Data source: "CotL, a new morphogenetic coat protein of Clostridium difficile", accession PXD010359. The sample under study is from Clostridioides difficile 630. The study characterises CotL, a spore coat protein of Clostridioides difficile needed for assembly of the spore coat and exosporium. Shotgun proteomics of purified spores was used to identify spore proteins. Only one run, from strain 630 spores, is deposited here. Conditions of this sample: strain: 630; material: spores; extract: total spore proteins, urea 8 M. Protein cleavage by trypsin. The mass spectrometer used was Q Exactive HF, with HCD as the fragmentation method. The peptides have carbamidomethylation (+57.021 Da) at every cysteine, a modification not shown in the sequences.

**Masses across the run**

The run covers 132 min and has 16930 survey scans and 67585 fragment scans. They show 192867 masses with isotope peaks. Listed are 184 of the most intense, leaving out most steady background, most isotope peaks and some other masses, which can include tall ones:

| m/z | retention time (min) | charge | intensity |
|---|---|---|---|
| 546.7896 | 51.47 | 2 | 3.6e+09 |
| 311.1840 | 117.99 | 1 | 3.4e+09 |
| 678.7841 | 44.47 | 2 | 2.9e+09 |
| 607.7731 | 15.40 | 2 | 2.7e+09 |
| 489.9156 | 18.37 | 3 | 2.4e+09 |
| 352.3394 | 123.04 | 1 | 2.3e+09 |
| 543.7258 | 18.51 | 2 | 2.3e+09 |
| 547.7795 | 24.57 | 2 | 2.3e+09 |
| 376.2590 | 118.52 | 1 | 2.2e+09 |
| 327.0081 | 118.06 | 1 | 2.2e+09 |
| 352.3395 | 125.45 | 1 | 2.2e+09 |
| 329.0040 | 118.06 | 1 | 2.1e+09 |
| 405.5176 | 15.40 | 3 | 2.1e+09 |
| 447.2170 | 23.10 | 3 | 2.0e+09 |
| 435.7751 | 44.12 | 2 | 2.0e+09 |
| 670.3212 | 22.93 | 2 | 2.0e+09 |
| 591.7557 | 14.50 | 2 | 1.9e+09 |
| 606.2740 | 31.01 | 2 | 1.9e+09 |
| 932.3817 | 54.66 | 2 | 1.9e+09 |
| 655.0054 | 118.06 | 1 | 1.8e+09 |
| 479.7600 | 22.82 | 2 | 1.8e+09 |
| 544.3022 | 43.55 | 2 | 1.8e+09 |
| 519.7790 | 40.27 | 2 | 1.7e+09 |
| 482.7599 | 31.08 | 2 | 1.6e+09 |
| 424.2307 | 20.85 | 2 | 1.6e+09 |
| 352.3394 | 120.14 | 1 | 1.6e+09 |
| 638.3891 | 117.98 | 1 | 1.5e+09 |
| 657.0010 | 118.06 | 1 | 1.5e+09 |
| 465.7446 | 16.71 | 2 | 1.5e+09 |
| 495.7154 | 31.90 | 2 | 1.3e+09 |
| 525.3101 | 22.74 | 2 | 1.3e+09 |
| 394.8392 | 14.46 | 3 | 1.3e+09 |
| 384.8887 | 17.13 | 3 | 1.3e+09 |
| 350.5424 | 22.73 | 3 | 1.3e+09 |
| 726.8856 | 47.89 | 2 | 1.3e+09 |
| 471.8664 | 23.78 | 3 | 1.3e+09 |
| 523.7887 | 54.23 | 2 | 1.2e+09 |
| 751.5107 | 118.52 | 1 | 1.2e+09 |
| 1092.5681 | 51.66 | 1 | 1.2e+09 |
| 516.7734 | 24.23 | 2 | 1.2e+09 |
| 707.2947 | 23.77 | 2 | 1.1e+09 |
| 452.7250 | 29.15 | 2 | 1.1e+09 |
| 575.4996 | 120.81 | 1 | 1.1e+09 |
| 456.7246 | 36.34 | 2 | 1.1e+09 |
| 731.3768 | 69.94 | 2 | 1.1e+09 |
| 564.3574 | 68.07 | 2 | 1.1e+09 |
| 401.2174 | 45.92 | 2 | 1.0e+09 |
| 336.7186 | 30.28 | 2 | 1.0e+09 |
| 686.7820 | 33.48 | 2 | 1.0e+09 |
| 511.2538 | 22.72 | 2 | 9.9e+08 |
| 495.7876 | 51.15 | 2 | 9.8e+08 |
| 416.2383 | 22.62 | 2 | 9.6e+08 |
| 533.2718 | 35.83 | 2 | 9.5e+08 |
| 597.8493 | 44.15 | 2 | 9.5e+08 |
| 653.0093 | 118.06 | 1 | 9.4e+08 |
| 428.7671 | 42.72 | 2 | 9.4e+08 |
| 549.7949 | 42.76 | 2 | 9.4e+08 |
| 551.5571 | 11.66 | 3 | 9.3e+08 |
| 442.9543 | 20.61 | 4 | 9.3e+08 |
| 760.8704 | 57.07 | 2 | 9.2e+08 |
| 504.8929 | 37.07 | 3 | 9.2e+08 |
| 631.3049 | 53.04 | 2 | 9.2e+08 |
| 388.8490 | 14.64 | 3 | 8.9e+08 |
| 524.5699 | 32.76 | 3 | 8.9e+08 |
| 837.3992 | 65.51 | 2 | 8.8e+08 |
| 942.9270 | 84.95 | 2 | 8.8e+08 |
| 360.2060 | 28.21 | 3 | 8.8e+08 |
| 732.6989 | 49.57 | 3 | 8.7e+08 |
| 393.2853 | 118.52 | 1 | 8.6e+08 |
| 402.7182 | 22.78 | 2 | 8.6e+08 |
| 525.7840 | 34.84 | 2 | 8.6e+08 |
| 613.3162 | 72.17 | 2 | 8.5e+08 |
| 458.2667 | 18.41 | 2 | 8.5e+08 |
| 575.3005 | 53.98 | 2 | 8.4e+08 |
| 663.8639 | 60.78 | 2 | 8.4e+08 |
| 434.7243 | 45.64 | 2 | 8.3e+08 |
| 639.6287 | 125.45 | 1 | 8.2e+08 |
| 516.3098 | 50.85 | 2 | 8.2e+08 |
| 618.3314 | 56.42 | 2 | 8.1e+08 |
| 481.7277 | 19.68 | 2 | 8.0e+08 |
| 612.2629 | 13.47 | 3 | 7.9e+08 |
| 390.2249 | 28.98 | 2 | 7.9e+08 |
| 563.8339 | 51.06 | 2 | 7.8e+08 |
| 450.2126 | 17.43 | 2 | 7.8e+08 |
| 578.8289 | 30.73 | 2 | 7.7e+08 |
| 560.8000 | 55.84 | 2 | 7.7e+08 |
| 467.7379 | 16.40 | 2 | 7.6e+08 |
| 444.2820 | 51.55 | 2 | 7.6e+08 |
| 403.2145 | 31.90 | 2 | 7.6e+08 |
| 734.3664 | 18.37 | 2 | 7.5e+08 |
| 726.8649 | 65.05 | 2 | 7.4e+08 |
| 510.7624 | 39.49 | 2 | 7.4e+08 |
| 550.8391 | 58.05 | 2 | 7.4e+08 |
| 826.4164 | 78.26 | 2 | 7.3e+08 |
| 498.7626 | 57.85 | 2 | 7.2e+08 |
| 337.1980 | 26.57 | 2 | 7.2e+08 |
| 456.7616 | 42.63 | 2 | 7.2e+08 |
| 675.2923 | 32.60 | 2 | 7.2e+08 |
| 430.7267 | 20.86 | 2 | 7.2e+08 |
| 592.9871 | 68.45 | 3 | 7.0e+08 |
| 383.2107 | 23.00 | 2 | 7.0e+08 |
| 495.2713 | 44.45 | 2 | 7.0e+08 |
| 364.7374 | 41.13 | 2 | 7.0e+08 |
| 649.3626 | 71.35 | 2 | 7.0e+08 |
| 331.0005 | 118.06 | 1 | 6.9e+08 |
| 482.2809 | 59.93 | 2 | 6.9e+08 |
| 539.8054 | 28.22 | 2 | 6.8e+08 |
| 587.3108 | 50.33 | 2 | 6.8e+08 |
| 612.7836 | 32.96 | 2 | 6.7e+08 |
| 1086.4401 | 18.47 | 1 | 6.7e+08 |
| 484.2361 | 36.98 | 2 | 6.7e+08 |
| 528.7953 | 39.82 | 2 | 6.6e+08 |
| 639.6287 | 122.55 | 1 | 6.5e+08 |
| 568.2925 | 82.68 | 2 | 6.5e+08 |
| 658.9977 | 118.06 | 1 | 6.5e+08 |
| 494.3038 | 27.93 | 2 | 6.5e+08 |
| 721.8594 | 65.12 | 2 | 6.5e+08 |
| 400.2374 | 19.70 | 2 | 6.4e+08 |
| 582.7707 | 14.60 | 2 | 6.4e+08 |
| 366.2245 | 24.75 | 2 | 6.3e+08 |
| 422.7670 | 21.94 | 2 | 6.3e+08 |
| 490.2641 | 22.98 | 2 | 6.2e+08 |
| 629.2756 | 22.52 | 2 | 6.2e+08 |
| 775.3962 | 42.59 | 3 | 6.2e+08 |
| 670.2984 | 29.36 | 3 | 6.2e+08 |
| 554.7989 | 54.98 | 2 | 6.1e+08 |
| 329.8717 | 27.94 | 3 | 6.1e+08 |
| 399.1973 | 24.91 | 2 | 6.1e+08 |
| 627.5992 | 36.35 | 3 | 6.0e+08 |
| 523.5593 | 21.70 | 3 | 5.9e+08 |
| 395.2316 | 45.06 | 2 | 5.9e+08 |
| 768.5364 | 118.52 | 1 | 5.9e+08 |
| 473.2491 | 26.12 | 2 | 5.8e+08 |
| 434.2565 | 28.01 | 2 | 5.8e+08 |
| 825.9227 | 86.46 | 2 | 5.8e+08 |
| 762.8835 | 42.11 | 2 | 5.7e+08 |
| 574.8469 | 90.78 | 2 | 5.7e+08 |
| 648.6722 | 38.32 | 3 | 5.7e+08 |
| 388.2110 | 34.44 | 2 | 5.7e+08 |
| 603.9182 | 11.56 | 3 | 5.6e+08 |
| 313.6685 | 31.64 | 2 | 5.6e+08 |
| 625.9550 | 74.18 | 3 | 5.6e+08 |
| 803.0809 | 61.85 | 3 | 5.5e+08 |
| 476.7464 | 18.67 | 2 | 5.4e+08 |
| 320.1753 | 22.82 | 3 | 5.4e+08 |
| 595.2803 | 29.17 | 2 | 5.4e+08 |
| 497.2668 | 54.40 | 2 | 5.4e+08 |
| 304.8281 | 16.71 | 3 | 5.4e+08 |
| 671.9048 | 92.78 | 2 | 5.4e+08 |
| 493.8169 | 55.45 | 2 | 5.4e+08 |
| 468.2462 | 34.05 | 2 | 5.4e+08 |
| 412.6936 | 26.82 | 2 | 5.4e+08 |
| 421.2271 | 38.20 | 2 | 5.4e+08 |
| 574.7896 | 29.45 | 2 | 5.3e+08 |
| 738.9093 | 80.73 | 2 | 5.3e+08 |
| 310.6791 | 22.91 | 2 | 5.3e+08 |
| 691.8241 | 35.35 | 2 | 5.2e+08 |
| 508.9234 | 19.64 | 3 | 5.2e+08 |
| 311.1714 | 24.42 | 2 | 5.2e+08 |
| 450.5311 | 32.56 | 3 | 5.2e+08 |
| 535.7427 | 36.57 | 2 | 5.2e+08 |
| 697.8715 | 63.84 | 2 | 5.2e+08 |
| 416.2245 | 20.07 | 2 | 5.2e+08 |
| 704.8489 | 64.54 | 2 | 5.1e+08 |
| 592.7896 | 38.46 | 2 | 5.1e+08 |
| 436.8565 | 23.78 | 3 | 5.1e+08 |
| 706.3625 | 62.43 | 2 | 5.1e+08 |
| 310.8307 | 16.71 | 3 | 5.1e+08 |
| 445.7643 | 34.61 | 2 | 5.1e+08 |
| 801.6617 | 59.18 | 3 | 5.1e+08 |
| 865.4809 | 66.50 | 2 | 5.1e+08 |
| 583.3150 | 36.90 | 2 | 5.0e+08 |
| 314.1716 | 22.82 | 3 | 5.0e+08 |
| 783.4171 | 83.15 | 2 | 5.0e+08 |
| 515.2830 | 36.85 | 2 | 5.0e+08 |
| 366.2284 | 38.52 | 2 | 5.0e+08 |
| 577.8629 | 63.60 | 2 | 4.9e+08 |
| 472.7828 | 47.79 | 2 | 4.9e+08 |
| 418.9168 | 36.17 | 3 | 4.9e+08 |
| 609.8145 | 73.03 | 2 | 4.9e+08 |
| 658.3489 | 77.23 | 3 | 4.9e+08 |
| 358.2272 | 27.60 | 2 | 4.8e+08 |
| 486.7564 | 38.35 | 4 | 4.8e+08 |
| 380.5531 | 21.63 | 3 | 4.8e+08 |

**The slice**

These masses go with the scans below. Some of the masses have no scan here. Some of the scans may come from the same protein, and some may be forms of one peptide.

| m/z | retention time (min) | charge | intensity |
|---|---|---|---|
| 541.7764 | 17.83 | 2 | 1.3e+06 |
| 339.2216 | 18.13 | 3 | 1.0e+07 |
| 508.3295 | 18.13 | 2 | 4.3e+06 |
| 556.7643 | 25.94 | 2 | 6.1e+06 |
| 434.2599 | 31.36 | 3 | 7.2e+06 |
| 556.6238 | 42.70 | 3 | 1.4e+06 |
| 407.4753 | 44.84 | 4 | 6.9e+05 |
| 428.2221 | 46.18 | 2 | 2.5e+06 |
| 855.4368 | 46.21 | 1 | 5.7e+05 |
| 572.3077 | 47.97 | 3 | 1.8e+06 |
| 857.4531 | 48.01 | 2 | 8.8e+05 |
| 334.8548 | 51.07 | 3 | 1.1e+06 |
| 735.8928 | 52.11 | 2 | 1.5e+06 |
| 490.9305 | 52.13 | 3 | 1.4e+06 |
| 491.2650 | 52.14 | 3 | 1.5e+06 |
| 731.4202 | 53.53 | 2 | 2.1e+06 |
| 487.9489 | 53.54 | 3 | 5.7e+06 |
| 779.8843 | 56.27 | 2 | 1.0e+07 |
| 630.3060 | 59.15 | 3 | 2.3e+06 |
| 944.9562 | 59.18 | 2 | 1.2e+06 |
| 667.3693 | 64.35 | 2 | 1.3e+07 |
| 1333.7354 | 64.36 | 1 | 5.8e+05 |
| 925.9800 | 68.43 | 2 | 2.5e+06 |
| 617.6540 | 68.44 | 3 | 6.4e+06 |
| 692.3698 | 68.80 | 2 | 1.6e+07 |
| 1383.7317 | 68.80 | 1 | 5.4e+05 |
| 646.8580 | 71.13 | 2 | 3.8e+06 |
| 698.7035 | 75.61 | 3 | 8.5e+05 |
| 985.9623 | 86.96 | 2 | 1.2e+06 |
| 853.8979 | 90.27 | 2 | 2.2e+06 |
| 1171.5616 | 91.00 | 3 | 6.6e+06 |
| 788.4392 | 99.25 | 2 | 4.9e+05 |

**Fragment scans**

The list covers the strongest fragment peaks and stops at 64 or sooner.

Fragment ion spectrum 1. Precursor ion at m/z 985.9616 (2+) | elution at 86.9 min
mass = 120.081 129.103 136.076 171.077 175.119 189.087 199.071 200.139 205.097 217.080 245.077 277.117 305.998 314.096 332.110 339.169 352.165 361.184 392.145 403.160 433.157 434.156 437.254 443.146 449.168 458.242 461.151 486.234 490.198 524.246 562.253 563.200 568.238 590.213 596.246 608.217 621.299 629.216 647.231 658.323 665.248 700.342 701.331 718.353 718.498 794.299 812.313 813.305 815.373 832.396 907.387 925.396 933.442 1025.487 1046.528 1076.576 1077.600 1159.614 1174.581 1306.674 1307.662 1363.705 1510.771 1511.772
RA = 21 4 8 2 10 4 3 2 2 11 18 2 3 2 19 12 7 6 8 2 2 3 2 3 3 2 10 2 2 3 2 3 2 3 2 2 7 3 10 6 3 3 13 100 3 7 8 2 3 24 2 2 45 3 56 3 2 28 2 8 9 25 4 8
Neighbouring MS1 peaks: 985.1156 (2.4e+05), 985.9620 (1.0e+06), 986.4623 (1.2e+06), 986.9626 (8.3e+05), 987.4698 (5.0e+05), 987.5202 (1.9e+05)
Top candidate: SEDEFGFIITNPPYGER
Match probability: 99%
Alternatives: n/a
From: RNA methylase (CD630_17800, Q186Y7)
Annotated peaks: 175.119 is y1; 361.184 is y3; 524.246 is y4; 621.299 is y5; 718.353 is y6; 832.396 is y7; 933.442 is y8; 1046.528 is y9; 1159.614 is y10; 1306.674 is y11; 1363.705 is y12; 1510.771 is y13; 217.080 is b2; 332.110 is b3; 461.151 is b4; 608.217 is b5; 665.248 is b6; 812.313 is b7; 925.396 is b8; 700.342 is y6-H2O; 701.331 is y6-NH3; 815.373 is y7-NH3; 199.071 is b2-H2O; 314.096 is b3-H2O; 443.146 is b4-H2O; 590.213 is b5-H2O; 647.231 is b6-H2O; 794.299 is b7-H2O; 907.387 is b8-H2O; 189.087 is a2; 433.157 is a4; 205.097 is internal FG; 245.077 is internal ED; 277.117 is internal EF; 352.165 is internal FGF; 392.145 is internal DEF; 449.168 is internal DEFG; 120.081 is immonium F; 136.076 is immonium Y

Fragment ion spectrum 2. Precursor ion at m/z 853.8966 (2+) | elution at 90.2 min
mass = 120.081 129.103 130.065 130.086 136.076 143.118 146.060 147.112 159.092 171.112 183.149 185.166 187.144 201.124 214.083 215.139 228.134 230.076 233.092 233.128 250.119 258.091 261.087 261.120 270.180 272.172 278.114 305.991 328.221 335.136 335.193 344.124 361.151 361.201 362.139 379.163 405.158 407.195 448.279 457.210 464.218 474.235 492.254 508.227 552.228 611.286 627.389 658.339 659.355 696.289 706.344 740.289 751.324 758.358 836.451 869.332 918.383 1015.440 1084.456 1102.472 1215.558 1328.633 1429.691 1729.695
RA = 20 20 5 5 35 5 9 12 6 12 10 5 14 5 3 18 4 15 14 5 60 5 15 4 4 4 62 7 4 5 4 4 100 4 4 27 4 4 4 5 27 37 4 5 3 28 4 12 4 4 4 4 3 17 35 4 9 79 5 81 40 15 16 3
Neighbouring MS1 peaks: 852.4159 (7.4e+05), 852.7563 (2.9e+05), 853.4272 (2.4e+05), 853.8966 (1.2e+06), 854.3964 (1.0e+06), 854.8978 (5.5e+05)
Top candidate: NYTLISPCFFGMEK
Match probability: 99%
Alternatives: n/a
From: RNA methylase (CD630_17800, Q186Y7)
Annotated peaks: 147.112 is y1; 407.195 is y3; 464.218 is y4; 611.286 is y5; 758.358 is y6; 918.383 is y7; 1015.440 is y8; 508.227 is y8^2; 1102.472 is y9; 1215.558 is y10; 1328.633 is y11; 1429.691 is y12; 278.114 is b2; 379.163 is b3; 492.254 is b4; 129.103 is y1-H2O; 130.086 is y1-NH3; 1084.456 is y9-H2O; 706.344 is y12-H2O^2; 261.087 is b2-NH3; 361.151 is b3-H2O; 362.139 is b3-NH3; 474.235 is b4-H2O; 250.119 is a2; 187.144 is internal TL-CO; 201.124 is internal IS; 215.139 is internal TL; 258.091 is internal PC; 328.221 is internal TLI; 405.158 is internal PCF; 552.228 is internal PCFF; 740.289 is internal PCFFGM; 120.081 is immonium F; 136.076 is immonium Y

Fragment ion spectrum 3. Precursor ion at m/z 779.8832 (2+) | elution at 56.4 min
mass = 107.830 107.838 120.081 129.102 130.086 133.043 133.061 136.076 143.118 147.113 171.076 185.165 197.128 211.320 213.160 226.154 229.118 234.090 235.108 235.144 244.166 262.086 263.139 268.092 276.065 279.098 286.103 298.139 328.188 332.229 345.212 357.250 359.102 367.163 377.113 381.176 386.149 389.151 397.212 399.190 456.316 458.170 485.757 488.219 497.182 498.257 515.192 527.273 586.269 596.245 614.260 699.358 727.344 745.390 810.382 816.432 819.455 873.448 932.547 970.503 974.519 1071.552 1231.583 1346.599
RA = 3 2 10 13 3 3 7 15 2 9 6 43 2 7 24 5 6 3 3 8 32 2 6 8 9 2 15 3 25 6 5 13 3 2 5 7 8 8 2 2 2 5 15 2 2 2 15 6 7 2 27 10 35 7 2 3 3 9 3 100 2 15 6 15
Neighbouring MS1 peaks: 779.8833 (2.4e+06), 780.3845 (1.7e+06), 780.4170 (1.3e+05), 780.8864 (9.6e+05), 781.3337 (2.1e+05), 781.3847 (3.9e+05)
Top candidate: VLDCTPGACEVLPK
Match probability: 99%
Alternatives: n/a
From: L-lactate oxidase (CD630_12630, Q18BC8)
Annotated peaks: 147.113 is y1; 244.166 is y2; 357.250 is y3; 456.316 is y4; 745.390 is y6; 816.432 is y7; 873.448 is y8; 970.503 is y9; 485.757 is y9^2; 1071.552 is y10; 1231.583 is y11; 1346.599 is y12; 213.160 is b2; 328.188 is b3; 488.219 is b4; 129.102 is y1-H2O; 130.086 is y1-NH3; 226.154 is y2-H2O; 527.273 is y10-H2O^2; 185.165 is a2; 229.118 is internal LD; 234.090 is internal CT-CO; 262.086 is internal CT; 276.065 is internal DC; 359.102 is internal DCT-H2O; 377.113 is internal DCT; 386.149 is internal PGAC; 389.151 is internal LDC; 515.192 is internal PGACE; 614.260 is internal PGACEV; 133.043 is immonium C(cam)

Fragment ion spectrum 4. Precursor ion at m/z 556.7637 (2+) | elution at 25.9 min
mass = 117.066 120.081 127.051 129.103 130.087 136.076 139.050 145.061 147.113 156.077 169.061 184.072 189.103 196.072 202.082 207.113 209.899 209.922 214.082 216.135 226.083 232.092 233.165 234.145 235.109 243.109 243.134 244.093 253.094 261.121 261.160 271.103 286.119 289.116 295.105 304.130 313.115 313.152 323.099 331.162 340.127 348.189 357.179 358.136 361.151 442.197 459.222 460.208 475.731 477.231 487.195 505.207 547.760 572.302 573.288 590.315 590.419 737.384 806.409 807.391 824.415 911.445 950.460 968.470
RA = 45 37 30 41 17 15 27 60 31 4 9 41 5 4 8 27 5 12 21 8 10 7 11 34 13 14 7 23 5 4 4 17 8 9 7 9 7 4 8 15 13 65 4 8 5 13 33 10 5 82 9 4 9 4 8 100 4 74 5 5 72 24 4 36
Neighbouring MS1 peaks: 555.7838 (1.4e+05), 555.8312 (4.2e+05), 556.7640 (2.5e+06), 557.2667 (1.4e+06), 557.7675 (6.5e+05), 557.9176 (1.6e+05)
Top candidate: GSGSSFIENSK
Match probability: 99%
Alternatives: n/a
From: L-lactate oxidase (CD630_12630, Q18BC8)
Annotated peaks: 147.113 is y1; 234.145 is y2; 348.189 is y3; 477.231 is y4; 590.315 is y5; 737.384 is y6; 824.415 is y7; 911.445 is y8; 968.470 is y9; 145.061 is b2; 202.082 is b3; 289.116 is b4; 129.103 is y1-H2O; 130.087 is y1-NH3; 216.135 is y2-H2O; 331.162 is y3-NH3; 459.222 is y4-H2O; 460.208 is y4-NH3; 572.302 is y5-H2O; 573.288 is y5-NH3; 806.409 is y7-H2O; 807.391 is y7-NH3; 950.460 is y9-H2O; 475.731 is y9-H2O^2; 127.051 is b2-H2O; 184.072 is b3-H2O; 271.103 is b4-H2O; 358.136 is b5-H2O; 505.207 is b6-H2O; 117.066 is a2; 261.121 is a4; 547.760 is precursor-H2O^2; 207.113 is internal SF-CO; 214.082 is internal SGS-H2O; 226.083 is internal EN-H2O; 232.092 is internal SGS; 233.165 is internal FI-CO; 235.109 is internal SF; 243.134 is internal IE; 244.093 is internal EN; 261.160 is internal FI; 357.179 is internal IEN; 120.081 is immonium F

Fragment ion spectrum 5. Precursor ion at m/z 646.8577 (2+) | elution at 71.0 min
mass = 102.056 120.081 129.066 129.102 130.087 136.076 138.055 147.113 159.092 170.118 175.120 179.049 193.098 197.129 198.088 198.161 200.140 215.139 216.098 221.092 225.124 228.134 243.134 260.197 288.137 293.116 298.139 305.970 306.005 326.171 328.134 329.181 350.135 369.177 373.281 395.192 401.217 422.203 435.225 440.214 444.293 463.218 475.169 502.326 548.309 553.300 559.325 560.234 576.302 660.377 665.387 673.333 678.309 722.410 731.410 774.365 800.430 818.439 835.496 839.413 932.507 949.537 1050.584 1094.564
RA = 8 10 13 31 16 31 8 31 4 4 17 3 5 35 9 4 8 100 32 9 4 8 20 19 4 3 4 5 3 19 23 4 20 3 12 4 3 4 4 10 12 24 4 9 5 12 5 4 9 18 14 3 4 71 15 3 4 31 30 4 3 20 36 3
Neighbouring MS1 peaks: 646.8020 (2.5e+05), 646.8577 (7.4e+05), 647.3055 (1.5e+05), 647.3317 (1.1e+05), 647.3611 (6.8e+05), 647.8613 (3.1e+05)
Top candidate: EITNLGYEIIK
Match probability: 99%
Alternatives: n/a
From: RNA methylase (CD630_17800, Q186Y7)
Annotated peaks: 147.113 is y1; 260.197 is y2; 373.281 is y3; 502.326 is y4; 665.387 is y5; 722.410 is y6; 835.496 is y7; 949.537 is y8; 1050.584 is y9; 243.134 is b2; 129.102 is y1-H2O; 130.087 is y1-NH3; 932.507 is y8-NH3; 225.124 is b2-H2O; 326.171 is b3-H2O; 440.214 is b4-H2O; 553.300 is b5-H2O; 774.365 is b7-NH3; 102.056 is a1; 215.139 is a2; 193.098 is internal GY-CO; 198.088 is internal TN-H2O; 200.140 is internal NL-CO; 216.098 is internal TN; 221.092 is internal GY; 228.134 is internal NL; 293.116 is internal YE; 329.181 is internal ITN; 350.135 is internal GYE; 463.218 is internal LGYE; 136.076 is immonium Y

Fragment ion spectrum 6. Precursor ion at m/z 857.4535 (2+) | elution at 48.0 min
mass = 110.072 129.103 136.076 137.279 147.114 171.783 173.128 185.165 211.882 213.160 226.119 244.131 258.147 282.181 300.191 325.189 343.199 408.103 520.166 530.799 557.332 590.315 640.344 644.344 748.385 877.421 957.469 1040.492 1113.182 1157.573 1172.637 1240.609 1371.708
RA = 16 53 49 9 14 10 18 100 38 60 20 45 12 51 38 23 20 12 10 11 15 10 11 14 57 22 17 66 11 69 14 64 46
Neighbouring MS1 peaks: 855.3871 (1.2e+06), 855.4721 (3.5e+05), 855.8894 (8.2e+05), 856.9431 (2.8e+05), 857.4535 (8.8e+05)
Top candidate: DKVTISIDTTGDALHK
Match probability: 90%
Alternatives: n/a
From: RNA methylase (CD630_17800, Q186Y7)
Annotated peaks: 147.114 is y1; 640.344 is y6; 957.469 is y9; 1371.708 is y13; 244.131 is b2; 343.199 is b3; 557.332 is b5; 129.103 is y1-H2O; 226.119 is b2-H2O; 325.189 is b3-H2O; 110.072 is immonium H

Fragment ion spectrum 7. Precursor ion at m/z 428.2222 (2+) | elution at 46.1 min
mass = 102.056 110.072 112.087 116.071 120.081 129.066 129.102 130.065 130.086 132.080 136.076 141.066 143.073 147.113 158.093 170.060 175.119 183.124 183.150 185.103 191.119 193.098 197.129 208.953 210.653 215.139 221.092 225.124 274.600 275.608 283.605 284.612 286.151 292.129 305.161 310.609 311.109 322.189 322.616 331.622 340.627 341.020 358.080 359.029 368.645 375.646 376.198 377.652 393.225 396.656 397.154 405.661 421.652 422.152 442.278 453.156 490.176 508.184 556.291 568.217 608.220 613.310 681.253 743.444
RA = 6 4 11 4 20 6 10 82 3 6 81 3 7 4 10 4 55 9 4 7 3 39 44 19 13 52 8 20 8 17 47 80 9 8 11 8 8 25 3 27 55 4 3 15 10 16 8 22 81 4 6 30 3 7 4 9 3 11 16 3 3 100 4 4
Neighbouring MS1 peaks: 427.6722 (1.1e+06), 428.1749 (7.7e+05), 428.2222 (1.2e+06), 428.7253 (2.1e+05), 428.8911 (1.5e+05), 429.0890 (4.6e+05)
Top candidate: ELGYAFR
Match probability: 95%
Alternatives: n/a
From: RNA methylase (CD630_17800, Q186Y7)
Annotated peaks: 175.119 is y1; 322.189 is y2; 393.225 is y3; 556.291 is y4; 613.310 is y5; 158.093 is y1-NH3; 305.161 is y2-NH3; 376.198 is y3-NH3; 225.124 is b2-H2O; 102.056 is a1; 215.139 is a2; 193.098 is internal GY-CO; 221.092 is internal GY; 292.129 is internal GYA; 112.087 is immonium R-NH3; 120.081 is immonium F; 136.076 is immonium Y

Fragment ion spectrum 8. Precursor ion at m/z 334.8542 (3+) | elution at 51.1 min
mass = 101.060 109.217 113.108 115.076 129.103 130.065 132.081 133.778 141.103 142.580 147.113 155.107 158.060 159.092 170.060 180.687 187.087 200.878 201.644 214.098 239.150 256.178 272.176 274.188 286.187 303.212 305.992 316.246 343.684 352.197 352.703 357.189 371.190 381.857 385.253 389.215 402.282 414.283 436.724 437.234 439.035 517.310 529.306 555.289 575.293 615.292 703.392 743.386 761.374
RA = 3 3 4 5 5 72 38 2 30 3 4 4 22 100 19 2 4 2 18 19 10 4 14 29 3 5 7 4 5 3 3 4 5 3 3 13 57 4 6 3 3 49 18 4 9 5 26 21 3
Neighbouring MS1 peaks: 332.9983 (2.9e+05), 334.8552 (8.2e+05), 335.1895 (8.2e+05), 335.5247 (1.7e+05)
Top candidate: IWWDVRK
Match probability: 90%
Alternatives: n/a
From: RNA methylase (CD630_17800, Q186Y7)
Annotated peaks: 147.113 is y1; 303.212 is y2; 402.282 is y3; 201.644 is y3^2; 517.310 is y4; 703.392 is y5; 352.197 is y5^2; 129.103 is y1-H2O; 286.187 is y2-NH3; 385.253 is y3-NH3; 343.684 is y5-NH3^2; 436.724 is y6-NH3^2; 272.176 is a2; 256.178 is internal VR; 159.092 is immonium W

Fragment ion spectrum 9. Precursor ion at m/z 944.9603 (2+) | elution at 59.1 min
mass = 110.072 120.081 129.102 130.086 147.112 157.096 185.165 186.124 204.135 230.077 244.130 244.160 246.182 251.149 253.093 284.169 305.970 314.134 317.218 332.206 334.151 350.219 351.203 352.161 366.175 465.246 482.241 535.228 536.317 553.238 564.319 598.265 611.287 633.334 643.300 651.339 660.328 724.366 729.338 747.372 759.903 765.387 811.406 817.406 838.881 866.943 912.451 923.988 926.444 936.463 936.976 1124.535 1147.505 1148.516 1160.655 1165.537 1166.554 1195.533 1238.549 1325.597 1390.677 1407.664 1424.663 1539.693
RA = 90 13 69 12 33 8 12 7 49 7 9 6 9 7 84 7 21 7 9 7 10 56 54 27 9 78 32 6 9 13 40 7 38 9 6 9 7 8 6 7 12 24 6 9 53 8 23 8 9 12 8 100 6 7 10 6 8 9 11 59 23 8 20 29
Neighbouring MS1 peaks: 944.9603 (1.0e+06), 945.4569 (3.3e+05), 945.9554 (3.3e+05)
Top candidate: VIHDVSNPDTSIEMFGK
Match probability: 99%
Alternatives: n/a
From: L-lactate oxidase (CD630_12630, Q18BC8)
Annotated peaks: 147.112 is y1; 204.135 is y2; 351.203 is y3; 482.241 is y4; 611.287 is y5; 724.366 is y6; 811.406 is y7; 912.451 is y8; 1124.535 is y10; 1238.549 is y11; 1325.597 is y12; 1424.663 is y13; 1539.693 is y14; 838.881 is y15^2; 350.219 is b3; 465.246 is b4; 564.319 is b5; 651.339 is b6; 765.387 is b7; 1165.537 is b11; 1407.664 is b13; 129.102 is y1-H2O; 130.086 is y1-NH3; 186.124 is y2-H2O; 332.206 is b3-H2O; 633.334 is b6-H2O; 747.372 is b7-H2O; 1148.516 is b11-NH3; 185.165 is a2; 536.317 is a5; 936.463 is precursor-NH3^2; 251.149 is internal IH; 253.093 is internal HD; 314.134 is internal PDT; 352.161 is internal HDV; 366.175 is internal IHD; 110.072 is immonium H; 120.081 is immonium F

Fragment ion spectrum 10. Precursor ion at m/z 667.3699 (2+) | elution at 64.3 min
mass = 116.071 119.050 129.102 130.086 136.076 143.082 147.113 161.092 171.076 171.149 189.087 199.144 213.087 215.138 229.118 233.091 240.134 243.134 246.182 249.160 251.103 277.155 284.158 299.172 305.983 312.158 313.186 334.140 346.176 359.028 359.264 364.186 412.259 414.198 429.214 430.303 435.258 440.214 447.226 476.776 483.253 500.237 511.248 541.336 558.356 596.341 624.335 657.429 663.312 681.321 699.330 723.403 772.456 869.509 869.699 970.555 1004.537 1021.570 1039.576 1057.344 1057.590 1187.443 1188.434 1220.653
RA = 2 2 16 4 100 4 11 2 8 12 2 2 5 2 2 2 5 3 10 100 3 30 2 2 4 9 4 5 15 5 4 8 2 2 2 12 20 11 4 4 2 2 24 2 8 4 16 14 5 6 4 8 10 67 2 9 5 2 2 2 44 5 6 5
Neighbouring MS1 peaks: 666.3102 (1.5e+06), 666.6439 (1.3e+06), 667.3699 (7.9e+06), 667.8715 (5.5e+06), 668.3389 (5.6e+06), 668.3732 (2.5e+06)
Top candidate: LYSTPDVQAIVK
Match probability: 99%
Alternatives: n/a
From: RNA methylase (CD630_17800, Q186Y7)
Annotated peaks: 147.113 is y1; 246.182 is y2; 359.264 is y3; 430.303 is y4; 558.356 is y5; 657.429 is y6; 772.456 is y7; 869.509 is y8; 435.258 is y8^2; 970.555 is y9; 1057.590 is y10; 1220.653 is y11; 277.155 is b2; 364.186 is b3; 129.102 is y1-H2O; 130.086 is y1-NH3; 541.336 is y5-NH3; 476.776 is y9-H2O^2; 1039.576 is y10-H2O; 346.176 is b3-H2O; 447.226 is b4-H2O; 249.160 is a2; 161.092 is internal ST-CO; 171.076 is internal ST-H2O; 189.087 is internal ST; 213.087 is internal PD; 233.091 is internal YS-H2O; 251.103 is internal YS; 299.172 is internal VQA; 312.158 is internal PDV; 313.186 is internal QAI; 414.198 is internal DVQA; 440.214 is internal PDVQ; 511.248 is internal PDVQA; 624.335 is internal PDVQAI; 136.076 is immonium Y

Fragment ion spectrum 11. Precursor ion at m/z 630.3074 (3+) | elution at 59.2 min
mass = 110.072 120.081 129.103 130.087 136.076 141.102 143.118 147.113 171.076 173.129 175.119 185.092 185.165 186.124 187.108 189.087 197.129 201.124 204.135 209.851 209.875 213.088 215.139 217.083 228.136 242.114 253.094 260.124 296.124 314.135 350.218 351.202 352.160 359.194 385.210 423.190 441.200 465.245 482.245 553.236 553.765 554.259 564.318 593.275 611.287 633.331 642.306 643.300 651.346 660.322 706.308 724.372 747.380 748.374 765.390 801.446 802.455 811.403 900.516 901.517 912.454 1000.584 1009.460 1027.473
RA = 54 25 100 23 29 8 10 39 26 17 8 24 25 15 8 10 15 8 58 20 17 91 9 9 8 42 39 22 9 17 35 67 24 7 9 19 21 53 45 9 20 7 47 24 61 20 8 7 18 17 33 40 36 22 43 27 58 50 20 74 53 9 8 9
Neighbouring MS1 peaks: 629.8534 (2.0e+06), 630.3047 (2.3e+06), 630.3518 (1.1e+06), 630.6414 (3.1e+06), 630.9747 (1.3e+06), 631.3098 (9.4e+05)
The same neutral mass as scan 9, at another charge and at about the same time. Shared peaks include that scan's y1, y2, y3, y4, y5, y6, y7 and y8.
Top candidate: VIHDVSNPDTSIEMFGK
Match probability: 99%
Alternatives: n/a
From: L-lactate oxidase (CD630_12630, Q18BC8)
Annotated peaks: 147.113 is y1; 204.135 is y2; 351.202 is y3; 482.245 is y4; 611.287 is y5; 724.372 is y6; 811.403 is y7; 912.454 is y8; 1027.473 is y9; 350.218 is b3; 465.245 is b4; 564.318 is b5; 651.346 is b6; 765.390 is b7; 129.103 is y1-H2O; 130.087 is y1-NH3; 186.124 is y2-H2O; 187.108 is y2-NH3; 593.275 is y5-H2O; 1009.460 is y9-H2O; 553.765 is y10-H2O^2; 554.259 is y10-NH3^2; 633.331 is b6-H2O; 747.380 is b7-H2O; 748.374 is b7-NH3; 185.165 is a2; 171.076 is internal TS-H2O; 173.129 is internal SI-CO; 185.092 is internal PD-CO; 189.087 is internal TS; 201.124 is internal SI; 213.088 is internal PD; 217.083 is internal DT; 253.094 is internal HD; 296.124 is internal PDT-H2O; 314.135 is internal PDT; 352.160 is internal HDV; 110.072 is immonium H; 120.081 is immonium F

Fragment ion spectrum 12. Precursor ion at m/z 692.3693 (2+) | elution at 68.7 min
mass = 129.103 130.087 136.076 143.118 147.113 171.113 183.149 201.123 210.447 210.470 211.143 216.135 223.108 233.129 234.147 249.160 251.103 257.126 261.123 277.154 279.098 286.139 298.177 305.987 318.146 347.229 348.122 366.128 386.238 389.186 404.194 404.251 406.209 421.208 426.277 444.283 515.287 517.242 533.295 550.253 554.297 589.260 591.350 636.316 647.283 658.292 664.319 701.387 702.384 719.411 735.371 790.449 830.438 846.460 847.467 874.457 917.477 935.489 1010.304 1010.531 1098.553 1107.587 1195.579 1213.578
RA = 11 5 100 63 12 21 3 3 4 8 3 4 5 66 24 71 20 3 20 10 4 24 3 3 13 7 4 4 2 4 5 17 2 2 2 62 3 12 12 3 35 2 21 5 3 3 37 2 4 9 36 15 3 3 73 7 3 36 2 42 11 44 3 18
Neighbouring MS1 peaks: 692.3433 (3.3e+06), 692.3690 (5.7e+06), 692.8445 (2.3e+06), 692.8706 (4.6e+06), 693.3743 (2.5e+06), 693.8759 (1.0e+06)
Top candidate: YIPYGAQFPISK
Match probability: 99%
Alternatives: n/a
From: RNA methylase (CD630_17800, Q186Y7)
Annotated peaks: 147.113 is y1; 234.147 is y2; 347.229 is y3; 444.283 is y4; 591.350 is y5; 719.411 is y6; 790.449 is y7; 847.467 is y8; 1010.531 is y9; 1107.587 is y10; 554.297 is y10^2; 277.154 is b2; 129.103 is y1-H2O; 130.087 is y1-NH3; 216.135 is y2-H2O; 426.277 is y4-H2O; 702.384 is y6-NH3; 830.438 is y8-NH3; 249.160 is a2; 183.149 is internal IP-CO; 201.123 is internal IS; 211.143 is internal IP; 233.129 is internal PY-CO; 257.126 is internal GAQ; 261.123 is internal PY; 298.177 is internal PIS; 318.146 is internal PYG; 389.186 is internal PYGA; 404.194 is internal GAQF; 517.242 is internal PYGAQ; 136.076 is immonium Y

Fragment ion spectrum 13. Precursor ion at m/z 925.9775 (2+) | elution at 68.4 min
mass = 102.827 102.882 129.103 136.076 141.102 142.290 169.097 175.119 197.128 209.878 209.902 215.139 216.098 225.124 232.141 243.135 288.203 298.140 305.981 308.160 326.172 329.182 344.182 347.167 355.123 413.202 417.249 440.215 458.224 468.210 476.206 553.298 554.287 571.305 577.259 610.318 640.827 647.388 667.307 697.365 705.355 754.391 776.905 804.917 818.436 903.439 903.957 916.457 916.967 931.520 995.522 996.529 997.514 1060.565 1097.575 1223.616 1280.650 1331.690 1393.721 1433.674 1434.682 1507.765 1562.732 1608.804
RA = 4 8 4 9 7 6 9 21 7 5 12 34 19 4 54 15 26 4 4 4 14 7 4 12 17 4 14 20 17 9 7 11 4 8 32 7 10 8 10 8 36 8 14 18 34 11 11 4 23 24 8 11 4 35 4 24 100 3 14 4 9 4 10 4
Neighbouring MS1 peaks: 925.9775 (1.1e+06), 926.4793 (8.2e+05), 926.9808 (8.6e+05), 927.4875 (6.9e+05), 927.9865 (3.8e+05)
Against scan 5, the neutral mass is about 558.24 Da heavier. Shared peaks include scan 5's b2. Moved by the same mass: scan 5's y1 to 705.355 (y6 here), y2 to 818.436 (y7 here), y3 to 931.520 (y8 here), y4 to 1060.565 (y9 here), y5 to 1223.616 (y10 here).
Top candidate: EITNLGYEIIKTEDGR
Match probability: 99%
Alternatives: n/a
From: RNA methylase (CD630_17800, Q186Y7)
Annotated peaks: 175.119 is y1; 232.141 is y2; 347.167 is y3; 476.206 is y4; 577.259 is y5; 705.355 is y6; 818.436 is y7; 931.520 is y8; 1060.565 is y9; 1223.616 is y10; 1280.650 is y11; 640.827 is y11^2; 1393.721 is y12; 697.365 is y12^2; 1507.765 is y13; 754.391 is y13^2; 1608.804 is y14; 804.917 is y14^2; 243.135 is b2; 344.182 is b3; 458.224 is b4; 571.305 is b5; 225.124 is b2-H2O; 326.172 is b3-H2O; 440.215 is b4-H2O; 553.298 is b5-H2O; 554.287 is b5-NH3; 610.318 is b6-H2O; 215.139 is a2; 916.967 is precursor-H2O^2; 216.098 is internal TN; 329.182 is internal ITN; 136.076 is immonium Y

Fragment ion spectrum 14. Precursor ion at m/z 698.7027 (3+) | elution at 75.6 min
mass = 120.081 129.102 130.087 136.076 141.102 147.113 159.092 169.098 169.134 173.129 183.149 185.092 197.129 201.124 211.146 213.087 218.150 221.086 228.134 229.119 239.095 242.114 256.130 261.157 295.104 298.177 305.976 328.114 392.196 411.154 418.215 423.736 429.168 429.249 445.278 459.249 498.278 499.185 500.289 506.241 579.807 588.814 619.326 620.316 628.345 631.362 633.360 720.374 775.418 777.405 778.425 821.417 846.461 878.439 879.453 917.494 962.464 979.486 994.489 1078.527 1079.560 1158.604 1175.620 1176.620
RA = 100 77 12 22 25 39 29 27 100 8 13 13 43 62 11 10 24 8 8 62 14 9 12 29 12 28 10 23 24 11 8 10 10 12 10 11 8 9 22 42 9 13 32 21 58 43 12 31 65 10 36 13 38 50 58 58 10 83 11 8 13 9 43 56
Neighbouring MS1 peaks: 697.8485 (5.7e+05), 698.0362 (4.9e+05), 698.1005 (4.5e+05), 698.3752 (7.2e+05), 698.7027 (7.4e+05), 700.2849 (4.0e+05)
Top candidate: KMSAPIFAAPVTGTTLNMGGK via the M+2 peak
Match probability: 99%
Alternatives: n/a
From: L-lactate oxidase (CD630_12630, Q18BC8)
Annotated peaks: 147.113 is y1; 261.157 is y3; 392.196 is y4; 506.241 is y5; 619.326 is y6; 720.374 is y7; 821.417 is y8; 878.439 is y9; 979.486 is y10; 1175.620 is y12; 418.215 is b4; 628.345 is b6; 775.418 is b7; 846.461 is b8; 423.736 is b8^2; 917.494 is b9; 459.249 is b9^2; 129.102 is y1-H2O; 130.087 is y1-NH3; 962.464 is y10-NH3; 1158.604 is y12-NH3; 141.102 is internal AP-CO; 169.098 is internal AP; 169.134 is internal PV-CO; 173.129 is internal VT-CO; 183.149 is internal PI-CO; 197.129 is internal PV; 201.124 is internal VT; 211.146 is internal PI; 228.134 is internal LN; 256.130 is internal SAP; 298.177 is internal PVT; 429.249 is internal APIF; 500.289 is internal PIFAA; 120.081 is immonium F; 1176.620 is y12 isotope

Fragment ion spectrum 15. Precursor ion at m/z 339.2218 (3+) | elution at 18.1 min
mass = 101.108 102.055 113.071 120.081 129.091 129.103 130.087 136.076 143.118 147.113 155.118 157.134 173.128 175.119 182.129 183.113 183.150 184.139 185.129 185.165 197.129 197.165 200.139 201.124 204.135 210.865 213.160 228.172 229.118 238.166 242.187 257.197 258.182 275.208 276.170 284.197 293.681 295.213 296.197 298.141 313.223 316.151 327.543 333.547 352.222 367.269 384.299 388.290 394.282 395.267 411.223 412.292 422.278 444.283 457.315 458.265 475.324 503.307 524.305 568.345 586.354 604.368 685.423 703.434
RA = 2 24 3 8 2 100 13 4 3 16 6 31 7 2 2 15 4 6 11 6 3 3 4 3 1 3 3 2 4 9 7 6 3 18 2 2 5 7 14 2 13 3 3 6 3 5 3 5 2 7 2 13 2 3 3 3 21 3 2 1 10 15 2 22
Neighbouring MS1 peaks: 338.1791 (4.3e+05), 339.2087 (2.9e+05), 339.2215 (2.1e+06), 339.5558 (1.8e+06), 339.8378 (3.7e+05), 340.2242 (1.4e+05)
Top candidate: KAIVESLKK
Match probability: 99%
Alternatives: n/a
From: RNA methylase (CD630_17800, Q186Y7)
Annotated peaks: 147.113 is y1; 275.208 is y2; 388.290 is y3; 475.324 is y4; 238.166 is y4^2; 604.368 is y5; 703.434 is y6; 352.222 is y6^2; 444.283 is y8^2; 200.139 is b2; 313.223 is b3; 412.292 is b4; 129.103 is y1-H2O; 130.087 is y1-NH3; 257.197 is y2-H2O; 258.182 is y2-NH3; 457.315 is y4-H2O; 586.354 is y5-H2O; 293.681 is y5-H2O^2; 685.423 is y6-H2O; 182.129 is b2-H2O; 183.113 is b2-NH3; 295.213 is b3-H2O; 296.197 is b3-NH3; 394.282 is b4-H2O; 395.267 is b4-NH3; 524.305 is b5-NH3; 101.108 is a1; 384.299 is a4; 333.547 is precursor-NH3^3; 157.134 is internal AI-CO; 173.128 is internal SL-CO; 185.129 is internal AI; 185.165 is internal IV-CO; 201.124 is internal SL; 213.160 is internal IV; 229.118 is internal VE; 242.187 is internal LK; 284.197 is internal AIV; 298.141 is internal VES-H2O; 316.151 is internal VES; 458.265 is internal ESLK; 102.055 is immonium E

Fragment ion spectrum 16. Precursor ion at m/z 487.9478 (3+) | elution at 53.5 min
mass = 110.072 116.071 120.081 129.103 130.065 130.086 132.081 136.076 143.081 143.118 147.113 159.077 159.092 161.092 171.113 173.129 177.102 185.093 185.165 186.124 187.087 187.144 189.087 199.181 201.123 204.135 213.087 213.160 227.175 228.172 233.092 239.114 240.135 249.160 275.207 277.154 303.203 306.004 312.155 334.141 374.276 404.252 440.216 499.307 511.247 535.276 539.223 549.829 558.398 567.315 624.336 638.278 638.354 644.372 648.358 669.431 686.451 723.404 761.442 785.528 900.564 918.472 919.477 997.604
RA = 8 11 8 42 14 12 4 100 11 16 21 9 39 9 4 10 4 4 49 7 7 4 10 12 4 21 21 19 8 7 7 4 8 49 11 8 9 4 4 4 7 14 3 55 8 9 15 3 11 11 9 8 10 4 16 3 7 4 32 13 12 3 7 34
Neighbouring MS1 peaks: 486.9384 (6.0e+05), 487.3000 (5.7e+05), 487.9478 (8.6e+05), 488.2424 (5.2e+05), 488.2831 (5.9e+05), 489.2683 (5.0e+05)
Relative to scan 10, the neutral mass is about 128.10 Da heavier. The peaks in common include scan 10's b2 and y1. Moved by the same mass: that scan's y2 to 374.276 (y3 here), y4 to 558.398 (y5 here), y5 to 686.451 (y6 here), y6 to 785.528 (y7 here), y8 to 997.604 (y9 here).
Top candidate: LYSTPDVQAIVKK
Match probability: 99%
Alternatives: n/a
From: RNA methylase (CD630_17800, Q186Y7)
Annotated peaks: 147.113 is y1; 275.207 is y2; 374.276 is y3; 558.398 is y5; 686.451 is y6; 785.528 is y7; 997.604 is y9; 499.307 is y9^2; 549.829 is y10^2; 277.154 is b2; 129.103 is y1-H2O; 130.086 is y1-NH3; 669.431 is y6-NH3; 249.160 is a2; 312.155 is internal PDV; 440.216 is internal PDVQ; 511.247 is internal PDVQA; 624.336 is internal PDVQAI; 136.076 is immonium Y
Looks chimeric with: DATHNVWAYTVGK, 3+, precursor 487.91. Ions: 204.135 is y2; 303.203 is y3; 404.252 is y4; 539.223 is b5; 567.315 is y5; 638.354 is y6

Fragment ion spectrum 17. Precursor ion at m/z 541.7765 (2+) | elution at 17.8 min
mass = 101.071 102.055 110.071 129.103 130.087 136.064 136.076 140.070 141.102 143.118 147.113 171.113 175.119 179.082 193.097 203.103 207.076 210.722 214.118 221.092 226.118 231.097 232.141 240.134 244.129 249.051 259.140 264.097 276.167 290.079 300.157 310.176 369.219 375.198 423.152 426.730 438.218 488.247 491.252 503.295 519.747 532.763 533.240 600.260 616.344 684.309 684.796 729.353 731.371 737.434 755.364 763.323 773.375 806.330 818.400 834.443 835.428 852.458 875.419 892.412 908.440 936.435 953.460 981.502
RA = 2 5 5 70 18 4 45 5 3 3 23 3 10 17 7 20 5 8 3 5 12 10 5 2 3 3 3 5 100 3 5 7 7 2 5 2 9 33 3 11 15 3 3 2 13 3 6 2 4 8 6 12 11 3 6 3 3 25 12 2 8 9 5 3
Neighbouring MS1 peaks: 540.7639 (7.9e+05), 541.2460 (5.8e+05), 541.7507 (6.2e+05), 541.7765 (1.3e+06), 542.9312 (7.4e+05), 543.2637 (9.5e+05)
Top candidate: TEDGRITYK
Match probability: 99%
Alternatives: n/a
From: RNA methylase (CD630_17800, Q186Y7)
Annotated peaks: 147.113 is y1; 310.176 is y2; 737.434 is y6; 369.219 is y6^2; 852.458 is y7; 426.730 is y7^2; 981.502 is y8; 491.252 is y8^2; 231.097 is b2; 773.375 is b7; 936.435 is b8; 129.103 is y1-H2O; 130.087 is y1-NH3; 834.443 is y7-H2O; 835.428 is y7-NH3; 755.364 is b7-H2O; 203.103 is a2; 102.055 is immonium E; 136.076 is immonium Y

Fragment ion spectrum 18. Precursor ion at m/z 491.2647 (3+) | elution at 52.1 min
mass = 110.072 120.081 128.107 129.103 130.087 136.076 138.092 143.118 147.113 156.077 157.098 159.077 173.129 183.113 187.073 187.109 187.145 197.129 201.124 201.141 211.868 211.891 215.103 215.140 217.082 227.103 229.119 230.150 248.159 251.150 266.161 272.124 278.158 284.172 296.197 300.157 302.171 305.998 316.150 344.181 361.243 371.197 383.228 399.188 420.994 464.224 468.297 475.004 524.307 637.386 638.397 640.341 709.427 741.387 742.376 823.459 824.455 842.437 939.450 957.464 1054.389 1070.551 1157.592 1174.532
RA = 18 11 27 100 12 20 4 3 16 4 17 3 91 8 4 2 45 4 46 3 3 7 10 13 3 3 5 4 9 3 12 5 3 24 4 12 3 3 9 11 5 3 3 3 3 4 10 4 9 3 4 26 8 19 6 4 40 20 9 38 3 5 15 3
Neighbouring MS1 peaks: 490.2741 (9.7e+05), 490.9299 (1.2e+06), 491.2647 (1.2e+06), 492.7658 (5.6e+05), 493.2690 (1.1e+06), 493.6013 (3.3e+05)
Top candidate: VTISIDTTGDALHK via the M+1 peak
Match probability: 99%
Alternatives: n/a
From: RNA methylase (CD630_17800, Q186Y7)
Annotated peaks: 147.113 is y1; 284.172 is y2; 468.297 is y4; 640.341 is y6; 741.387 is y7; 371.197 is y7^2; 842.437 is y8; 957.464 is y9; 1070.551 is y10; 1157.592 is y11; 201.124 is b2; 129.103 is y1-H2O; 130.087 is y1-NH3; 266.161 is y2-H2O; 939.450 is y9-H2O; 183.113 is b2-H2O; 296.197 is b3-H2O; 383.228 is b4-H2O; 173.129 is a2; 159.077 is internal TG; 187.073 is internal DA; 187.145 is internal TI-CO; 197.129 is internal TI-H2O; 215.140 is internal TI; 217.082 is internal DT; 229.119 is internal ID; 251.150 is internal LH; 300.157 is internal DAL; 302.171 is internal TIS; 316.150 is internal SID; 110.072 is immonium H

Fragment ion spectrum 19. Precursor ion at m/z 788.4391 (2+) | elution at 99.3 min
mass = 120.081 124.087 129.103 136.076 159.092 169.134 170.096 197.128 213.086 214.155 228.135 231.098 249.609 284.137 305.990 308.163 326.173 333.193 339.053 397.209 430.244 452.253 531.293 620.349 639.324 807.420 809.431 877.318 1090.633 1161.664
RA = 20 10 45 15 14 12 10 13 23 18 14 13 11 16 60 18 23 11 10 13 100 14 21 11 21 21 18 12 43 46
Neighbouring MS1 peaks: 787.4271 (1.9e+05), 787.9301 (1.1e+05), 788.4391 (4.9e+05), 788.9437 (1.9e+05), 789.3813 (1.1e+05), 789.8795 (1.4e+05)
Top candidate: ETLAAGLIYLTPWK
Match probability: 90%
Alternatives: n/a
From: RNA methylase (CD630_17800, Q186Y7)
Annotated peaks: 333.193 is y2; 430.244 is y3; 531.293 is y4; 1090.633 is y9; 1161.664 is y10; 231.098 is b2; 129.103 is y1-H2O; 452.253 is y7-NH3^2; 213.086 is b2-H2O; 326.173 is b3-H2O; 397.209 is b4-H2O; 284.137 is internal PW; 136.076 is immonium Y; 159.092 is immonium W

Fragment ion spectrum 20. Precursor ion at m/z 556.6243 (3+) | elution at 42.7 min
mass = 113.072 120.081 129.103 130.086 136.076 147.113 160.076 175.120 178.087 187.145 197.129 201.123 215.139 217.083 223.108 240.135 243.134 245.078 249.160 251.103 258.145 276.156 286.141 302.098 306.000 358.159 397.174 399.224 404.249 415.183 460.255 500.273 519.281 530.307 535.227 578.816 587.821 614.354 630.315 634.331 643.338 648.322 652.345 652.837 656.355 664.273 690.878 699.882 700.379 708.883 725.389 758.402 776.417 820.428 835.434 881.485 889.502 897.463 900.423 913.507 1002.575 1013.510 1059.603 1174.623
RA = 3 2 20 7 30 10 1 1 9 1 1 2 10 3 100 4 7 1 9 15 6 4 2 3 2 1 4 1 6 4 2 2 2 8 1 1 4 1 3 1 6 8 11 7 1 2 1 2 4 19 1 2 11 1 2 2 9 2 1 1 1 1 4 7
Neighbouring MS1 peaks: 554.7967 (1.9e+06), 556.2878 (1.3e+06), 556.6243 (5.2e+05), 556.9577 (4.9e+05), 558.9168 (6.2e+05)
Top candidate: SYLEDGLLKEDKEK via the M+1 peak
Match probability: 99%
Alternatives: n/a
From: RNA methylase (CD630_17800, Q186Y7)
Annotated peaks: 147.113 is y1; 276.156 is y2; 404.249 is y3; 519.281 is y4; 648.322 is y5; 776.417 is y6; 889.502 is y7; 1002.575 is y8; 1059.603 is y9; 530.307 is y9^2; 1174.623 is y10; 587.821 is y10^2; 652.345 is y11^2; 708.883 is y12^2; 251.103 is b2; 129.103 is y1-H2O; 130.086 is y1-NH3; 258.145 is y2-H2O; 630.315 is y5-H2O; 758.402 is y6-H2O; 578.816 is y10-H2O^2; 643.338 is y11-H2O^2; 699.882 is y12-H2O^2; 700.379 is y12-NH3^2; 223.108 is a2; 215.139 is internal LE-CO; 217.083 is internal ED-CO; 243.134 is internal LE; 245.078 is internal ED; 286.141 is internal DGL; 302.098 is internal EDG; 358.159 is internal LED; 399.224 is internal DGLL; 415.183 is internal LEDG; 136.076 is immonium Y

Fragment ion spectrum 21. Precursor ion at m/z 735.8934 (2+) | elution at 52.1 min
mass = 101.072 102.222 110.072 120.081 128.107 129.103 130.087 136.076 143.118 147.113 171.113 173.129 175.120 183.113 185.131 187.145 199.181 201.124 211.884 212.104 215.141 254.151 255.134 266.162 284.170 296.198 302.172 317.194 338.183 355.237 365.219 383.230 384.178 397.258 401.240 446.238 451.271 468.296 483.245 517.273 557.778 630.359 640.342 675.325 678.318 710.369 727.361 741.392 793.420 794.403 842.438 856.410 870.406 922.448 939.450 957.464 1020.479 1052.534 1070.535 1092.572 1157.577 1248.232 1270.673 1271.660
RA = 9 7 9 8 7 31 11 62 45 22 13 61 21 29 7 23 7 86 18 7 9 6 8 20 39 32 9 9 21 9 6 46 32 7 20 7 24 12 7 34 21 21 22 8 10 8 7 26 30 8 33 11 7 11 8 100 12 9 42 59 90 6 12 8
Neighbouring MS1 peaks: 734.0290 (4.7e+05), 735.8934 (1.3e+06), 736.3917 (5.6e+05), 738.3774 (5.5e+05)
Against scan 6, the neutral mass is about 243.12 Da lighter. Recurring here: that scan's y1, y6 and y9.
Top candidate: VTISIDTTGDALHK
Match probability: 99%
Alternatives: n/a
From: RNA methylase (CD630_17800, Q186Y7)
Annotated peaks: 147.113 is y1; 284.170 is y2; 397.258 is y3; 468.296 is y4; 640.342 is y6; 741.392 is y7; 842.438 is y8; 957.464 is y9; 1070.535 is y10; 1157.577 is y11; 1270.673 is y12; 201.124 is b2; 401.240 is b4; 129.103 is y1-H2O; 130.087 is y1-NH3; 266.162 is y2-H2O; 451.271 is y4-NH3; 939.450 is y9-H2O; 1052.534 is y10-H2O; 183.113 is b2-H2O; 296.198 is b3-H2O; 383.230 is b4-H2O; 173.129 is a2; 185.131 is internal AL; 187.145 is internal TI-CO; 215.141 is internal TI; 302.172 is internal TIS; 110.072 is immonium H

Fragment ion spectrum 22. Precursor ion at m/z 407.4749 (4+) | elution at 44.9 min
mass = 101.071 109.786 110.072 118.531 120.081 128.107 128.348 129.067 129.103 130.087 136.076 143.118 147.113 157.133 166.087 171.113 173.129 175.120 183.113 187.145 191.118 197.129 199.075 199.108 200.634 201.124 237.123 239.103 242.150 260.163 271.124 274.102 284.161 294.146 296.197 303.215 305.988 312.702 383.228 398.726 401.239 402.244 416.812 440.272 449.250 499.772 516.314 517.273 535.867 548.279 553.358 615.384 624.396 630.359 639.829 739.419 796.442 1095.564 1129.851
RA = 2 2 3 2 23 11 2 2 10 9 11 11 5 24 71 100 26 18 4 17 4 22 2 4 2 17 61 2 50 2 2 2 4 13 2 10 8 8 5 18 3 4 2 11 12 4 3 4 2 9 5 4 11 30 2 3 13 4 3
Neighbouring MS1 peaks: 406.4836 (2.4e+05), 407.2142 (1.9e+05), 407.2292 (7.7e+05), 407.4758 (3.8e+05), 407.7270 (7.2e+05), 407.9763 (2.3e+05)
Relative to scan 21, the neutral mass is about 156.10 Da heavier. Recurring here: that scan's b2 and b4. Shifted by that mass: that scan's y1 to 303.215 (y2 here), y2 to 440.272 (y3 here), y3 to 553.358 (y4 here), y4 to 624.396 (y5 here), y6 to 796.442 (y7 here).
Top candidate: VTISIDTTGDALHKR
Match probability: 99%
Alternatives: n/a
From: RNA methylase (CD630_17800, Q186Y7)
Annotated peaks: 175.120 is y1; 303.215 is y2; 440.272 is y3; 553.358 is y4; 624.396 is y5; 312.702 is y5^2; 739.419 is y6; 796.442 is y7; 398.726 is y7^2; 449.250 is y8^2; 499.772 is y9^2; 201.124 is b2; 401.239 is b4; 1095.564 is y10-H2O; 548.279 is y10-H2O^2; 183.113 is b2-H2O; 296.197 is b3-H2O; 383.228 is b4-H2O; 173.129 is a2; 274.102 is internal TGD; 110.072 is immonium H

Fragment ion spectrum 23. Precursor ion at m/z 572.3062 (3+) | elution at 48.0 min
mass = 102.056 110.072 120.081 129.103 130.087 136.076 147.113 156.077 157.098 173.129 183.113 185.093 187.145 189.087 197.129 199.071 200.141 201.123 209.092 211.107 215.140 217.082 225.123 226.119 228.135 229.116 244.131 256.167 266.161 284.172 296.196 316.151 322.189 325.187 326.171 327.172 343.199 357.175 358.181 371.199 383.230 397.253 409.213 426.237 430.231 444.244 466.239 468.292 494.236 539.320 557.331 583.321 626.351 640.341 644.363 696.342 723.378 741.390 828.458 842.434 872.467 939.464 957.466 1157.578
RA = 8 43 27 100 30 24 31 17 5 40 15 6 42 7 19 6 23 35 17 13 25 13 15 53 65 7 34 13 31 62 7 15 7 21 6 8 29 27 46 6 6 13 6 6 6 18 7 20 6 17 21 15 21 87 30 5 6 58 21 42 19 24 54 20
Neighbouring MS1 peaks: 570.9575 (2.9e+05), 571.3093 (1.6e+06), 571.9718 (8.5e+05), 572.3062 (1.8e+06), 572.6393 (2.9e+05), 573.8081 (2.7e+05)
Top candidate: DKVTISIDTTGDALHK via the M+1 peak
Match probability: 99%
Alternatives: n/a
From: RNA methylase (CD630_17800, Q186Y7)
Annotated peaks: 147.113 is y1; 284.172 is y2; 397.253 is y3; 468.292 is y4; 583.321 is y5; 640.341 is y6; 741.390 is y7; 371.199 is y7^2; 842.434 is y8; 957.466 is y9; 1157.578 is y11; 244.131 is b2; 343.199 is b3; 444.244 is b4; 557.331 is b5; 644.363 is b6; 872.467 is b8; 129.103 is y1-H2O; 130.087 is y1-NH3; 266.161 is y2-H2O; 723.378 is y7-H2O; 939.464 is y9-H2O; 226.119 is b2-H2O; 325.187 is b3-H2O; 326.171 is b3-NH3; 426.237 is b4-H2O; 539.320 is b5-H2O; 626.351 is b6-H2O; 173.129 is internal VT-CO; 183.113 is internal VT-H2O; 187.145 is internal TI-CO; 189.087 is internal DT-CO; 197.129 is internal TI-H2O; 199.071 is internal DT-H2O; 201.123 is internal VT; 215.140 is internal TI; 217.082 is internal DT; 316.151 is internal SID; 322.189 is internal ALH; 357.175 is internal GDAL; 110.072 is immonium H

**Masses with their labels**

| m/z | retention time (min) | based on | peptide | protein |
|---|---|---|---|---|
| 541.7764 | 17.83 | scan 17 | TEDGRITYK | RNA methylase (Q186Y7) |
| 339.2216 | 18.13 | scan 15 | KAIVESLKK | RNA methylase (Q186Y7) |
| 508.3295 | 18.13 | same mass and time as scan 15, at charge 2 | KAIVESLKK | RNA methylase (Q186Y7) |
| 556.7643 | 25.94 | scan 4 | GSGSSFIENSK | L-lactate oxidase (Q18BC8) |
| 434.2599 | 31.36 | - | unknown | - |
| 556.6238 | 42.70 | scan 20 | SYLEDGLLKEDKEK via the M+1 peak | RNA methylase (Q186Y7) |
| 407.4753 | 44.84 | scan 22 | VTISIDTTGDALHKR | RNA methylase (Q186Y7) |
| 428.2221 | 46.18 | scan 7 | ELGYAFR | RNA methylase (Q186Y7) |
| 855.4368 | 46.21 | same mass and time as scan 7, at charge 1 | ELGYAFR | RNA methylase (Q186Y7) |
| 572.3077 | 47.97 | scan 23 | DKVTISIDTTGDALHK via the M+1 peak | RNA methylase (Q186Y7) |
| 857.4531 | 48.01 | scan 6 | DKVTISIDTTGDALHK | RNA methylase (Q186Y7) |
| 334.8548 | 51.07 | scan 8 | IWWDVRK | RNA methylase (Q186Y7) |
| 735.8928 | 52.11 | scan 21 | VTISIDTTGDALHK | RNA methylase (Q186Y7) |
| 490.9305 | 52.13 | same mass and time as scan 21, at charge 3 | VTISIDTTGDALHK | RNA methylase (Q186Y7) |
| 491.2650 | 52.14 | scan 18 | VTISIDTTGDALHK via the M+1 peak | RNA methylase (Q186Y7) |
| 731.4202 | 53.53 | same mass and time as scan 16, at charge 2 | LYSTPDVQAIVKK | RNA methylase (Q186Y7) |
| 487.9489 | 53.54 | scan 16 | LYSTPDVQAIVKK | RNA methylase (Q186Y7) |
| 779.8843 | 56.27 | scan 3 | VLDCTPGACEVLPK | L-lactate oxidase (Q18BC8) |
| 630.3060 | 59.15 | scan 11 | VIHDVSNPDTSIEMFGK | L-lactate oxidase (Q18BC8) |
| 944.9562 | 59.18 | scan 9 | VIHDVSNPDTSIEMFGK | L-lactate oxidase (Q18BC8) |
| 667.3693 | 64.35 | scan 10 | LYSTPDVQAIVK | RNA methylase (Q186Y7) |
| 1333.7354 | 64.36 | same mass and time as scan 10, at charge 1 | LYSTPDVQAIVK | RNA methylase (Q186Y7) |
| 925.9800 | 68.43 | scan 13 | EITNLGYEIIKTEDGR | RNA methylase (Q186Y7) |
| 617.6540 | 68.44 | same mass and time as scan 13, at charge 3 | EITNLGYEIIKTEDGR | RNA methylase (Q186Y7) |
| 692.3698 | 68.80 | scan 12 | YIPYGAQFPISK | RNA methylase (Q186Y7) |
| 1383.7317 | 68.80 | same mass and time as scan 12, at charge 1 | YIPYGAQFPISK | RNA methylase (Q186Y7) |
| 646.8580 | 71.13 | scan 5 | EITNLGYEIIK | RNA methylase (Q186Y7) |
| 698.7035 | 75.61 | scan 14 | KMSAPIFAAPVTGTTLNMGGK via the M+2 peak | L-lactate oxidase (Q18BC8) |
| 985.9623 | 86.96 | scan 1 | SEDEFGFIITNPPYGER | RNA methylase (Q186Y7) |
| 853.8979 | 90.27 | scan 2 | NYTLISPCFFGMEK | RNA methylase (Q186Y7) |
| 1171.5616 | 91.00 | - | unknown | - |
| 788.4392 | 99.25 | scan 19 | ETLAAGLIYLTPWK | RNA methylase (Q186Y7) |

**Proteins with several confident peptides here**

- Scans 1, 2, 5, 6, 7, 8, 10, 12, 13, 15, 16, 17, 18, 19, 20, 21, 22 and 23: 16 peptides of RNA methylase (CD630_17800, Q186Y7). These scans cover residues 3-16, 21-40, 86-97, 105-139, 149-165, 178-191, 237-243, 295-311 and 324-330 of its 382 residues.
- Scans 3, 4, 9, 11 and 14: 4 peptides of L-lactate oxidase (CD630_12630, Q18BC8). These scans cover residues 40-50, 61-98 and 240-253 of its 338 residues.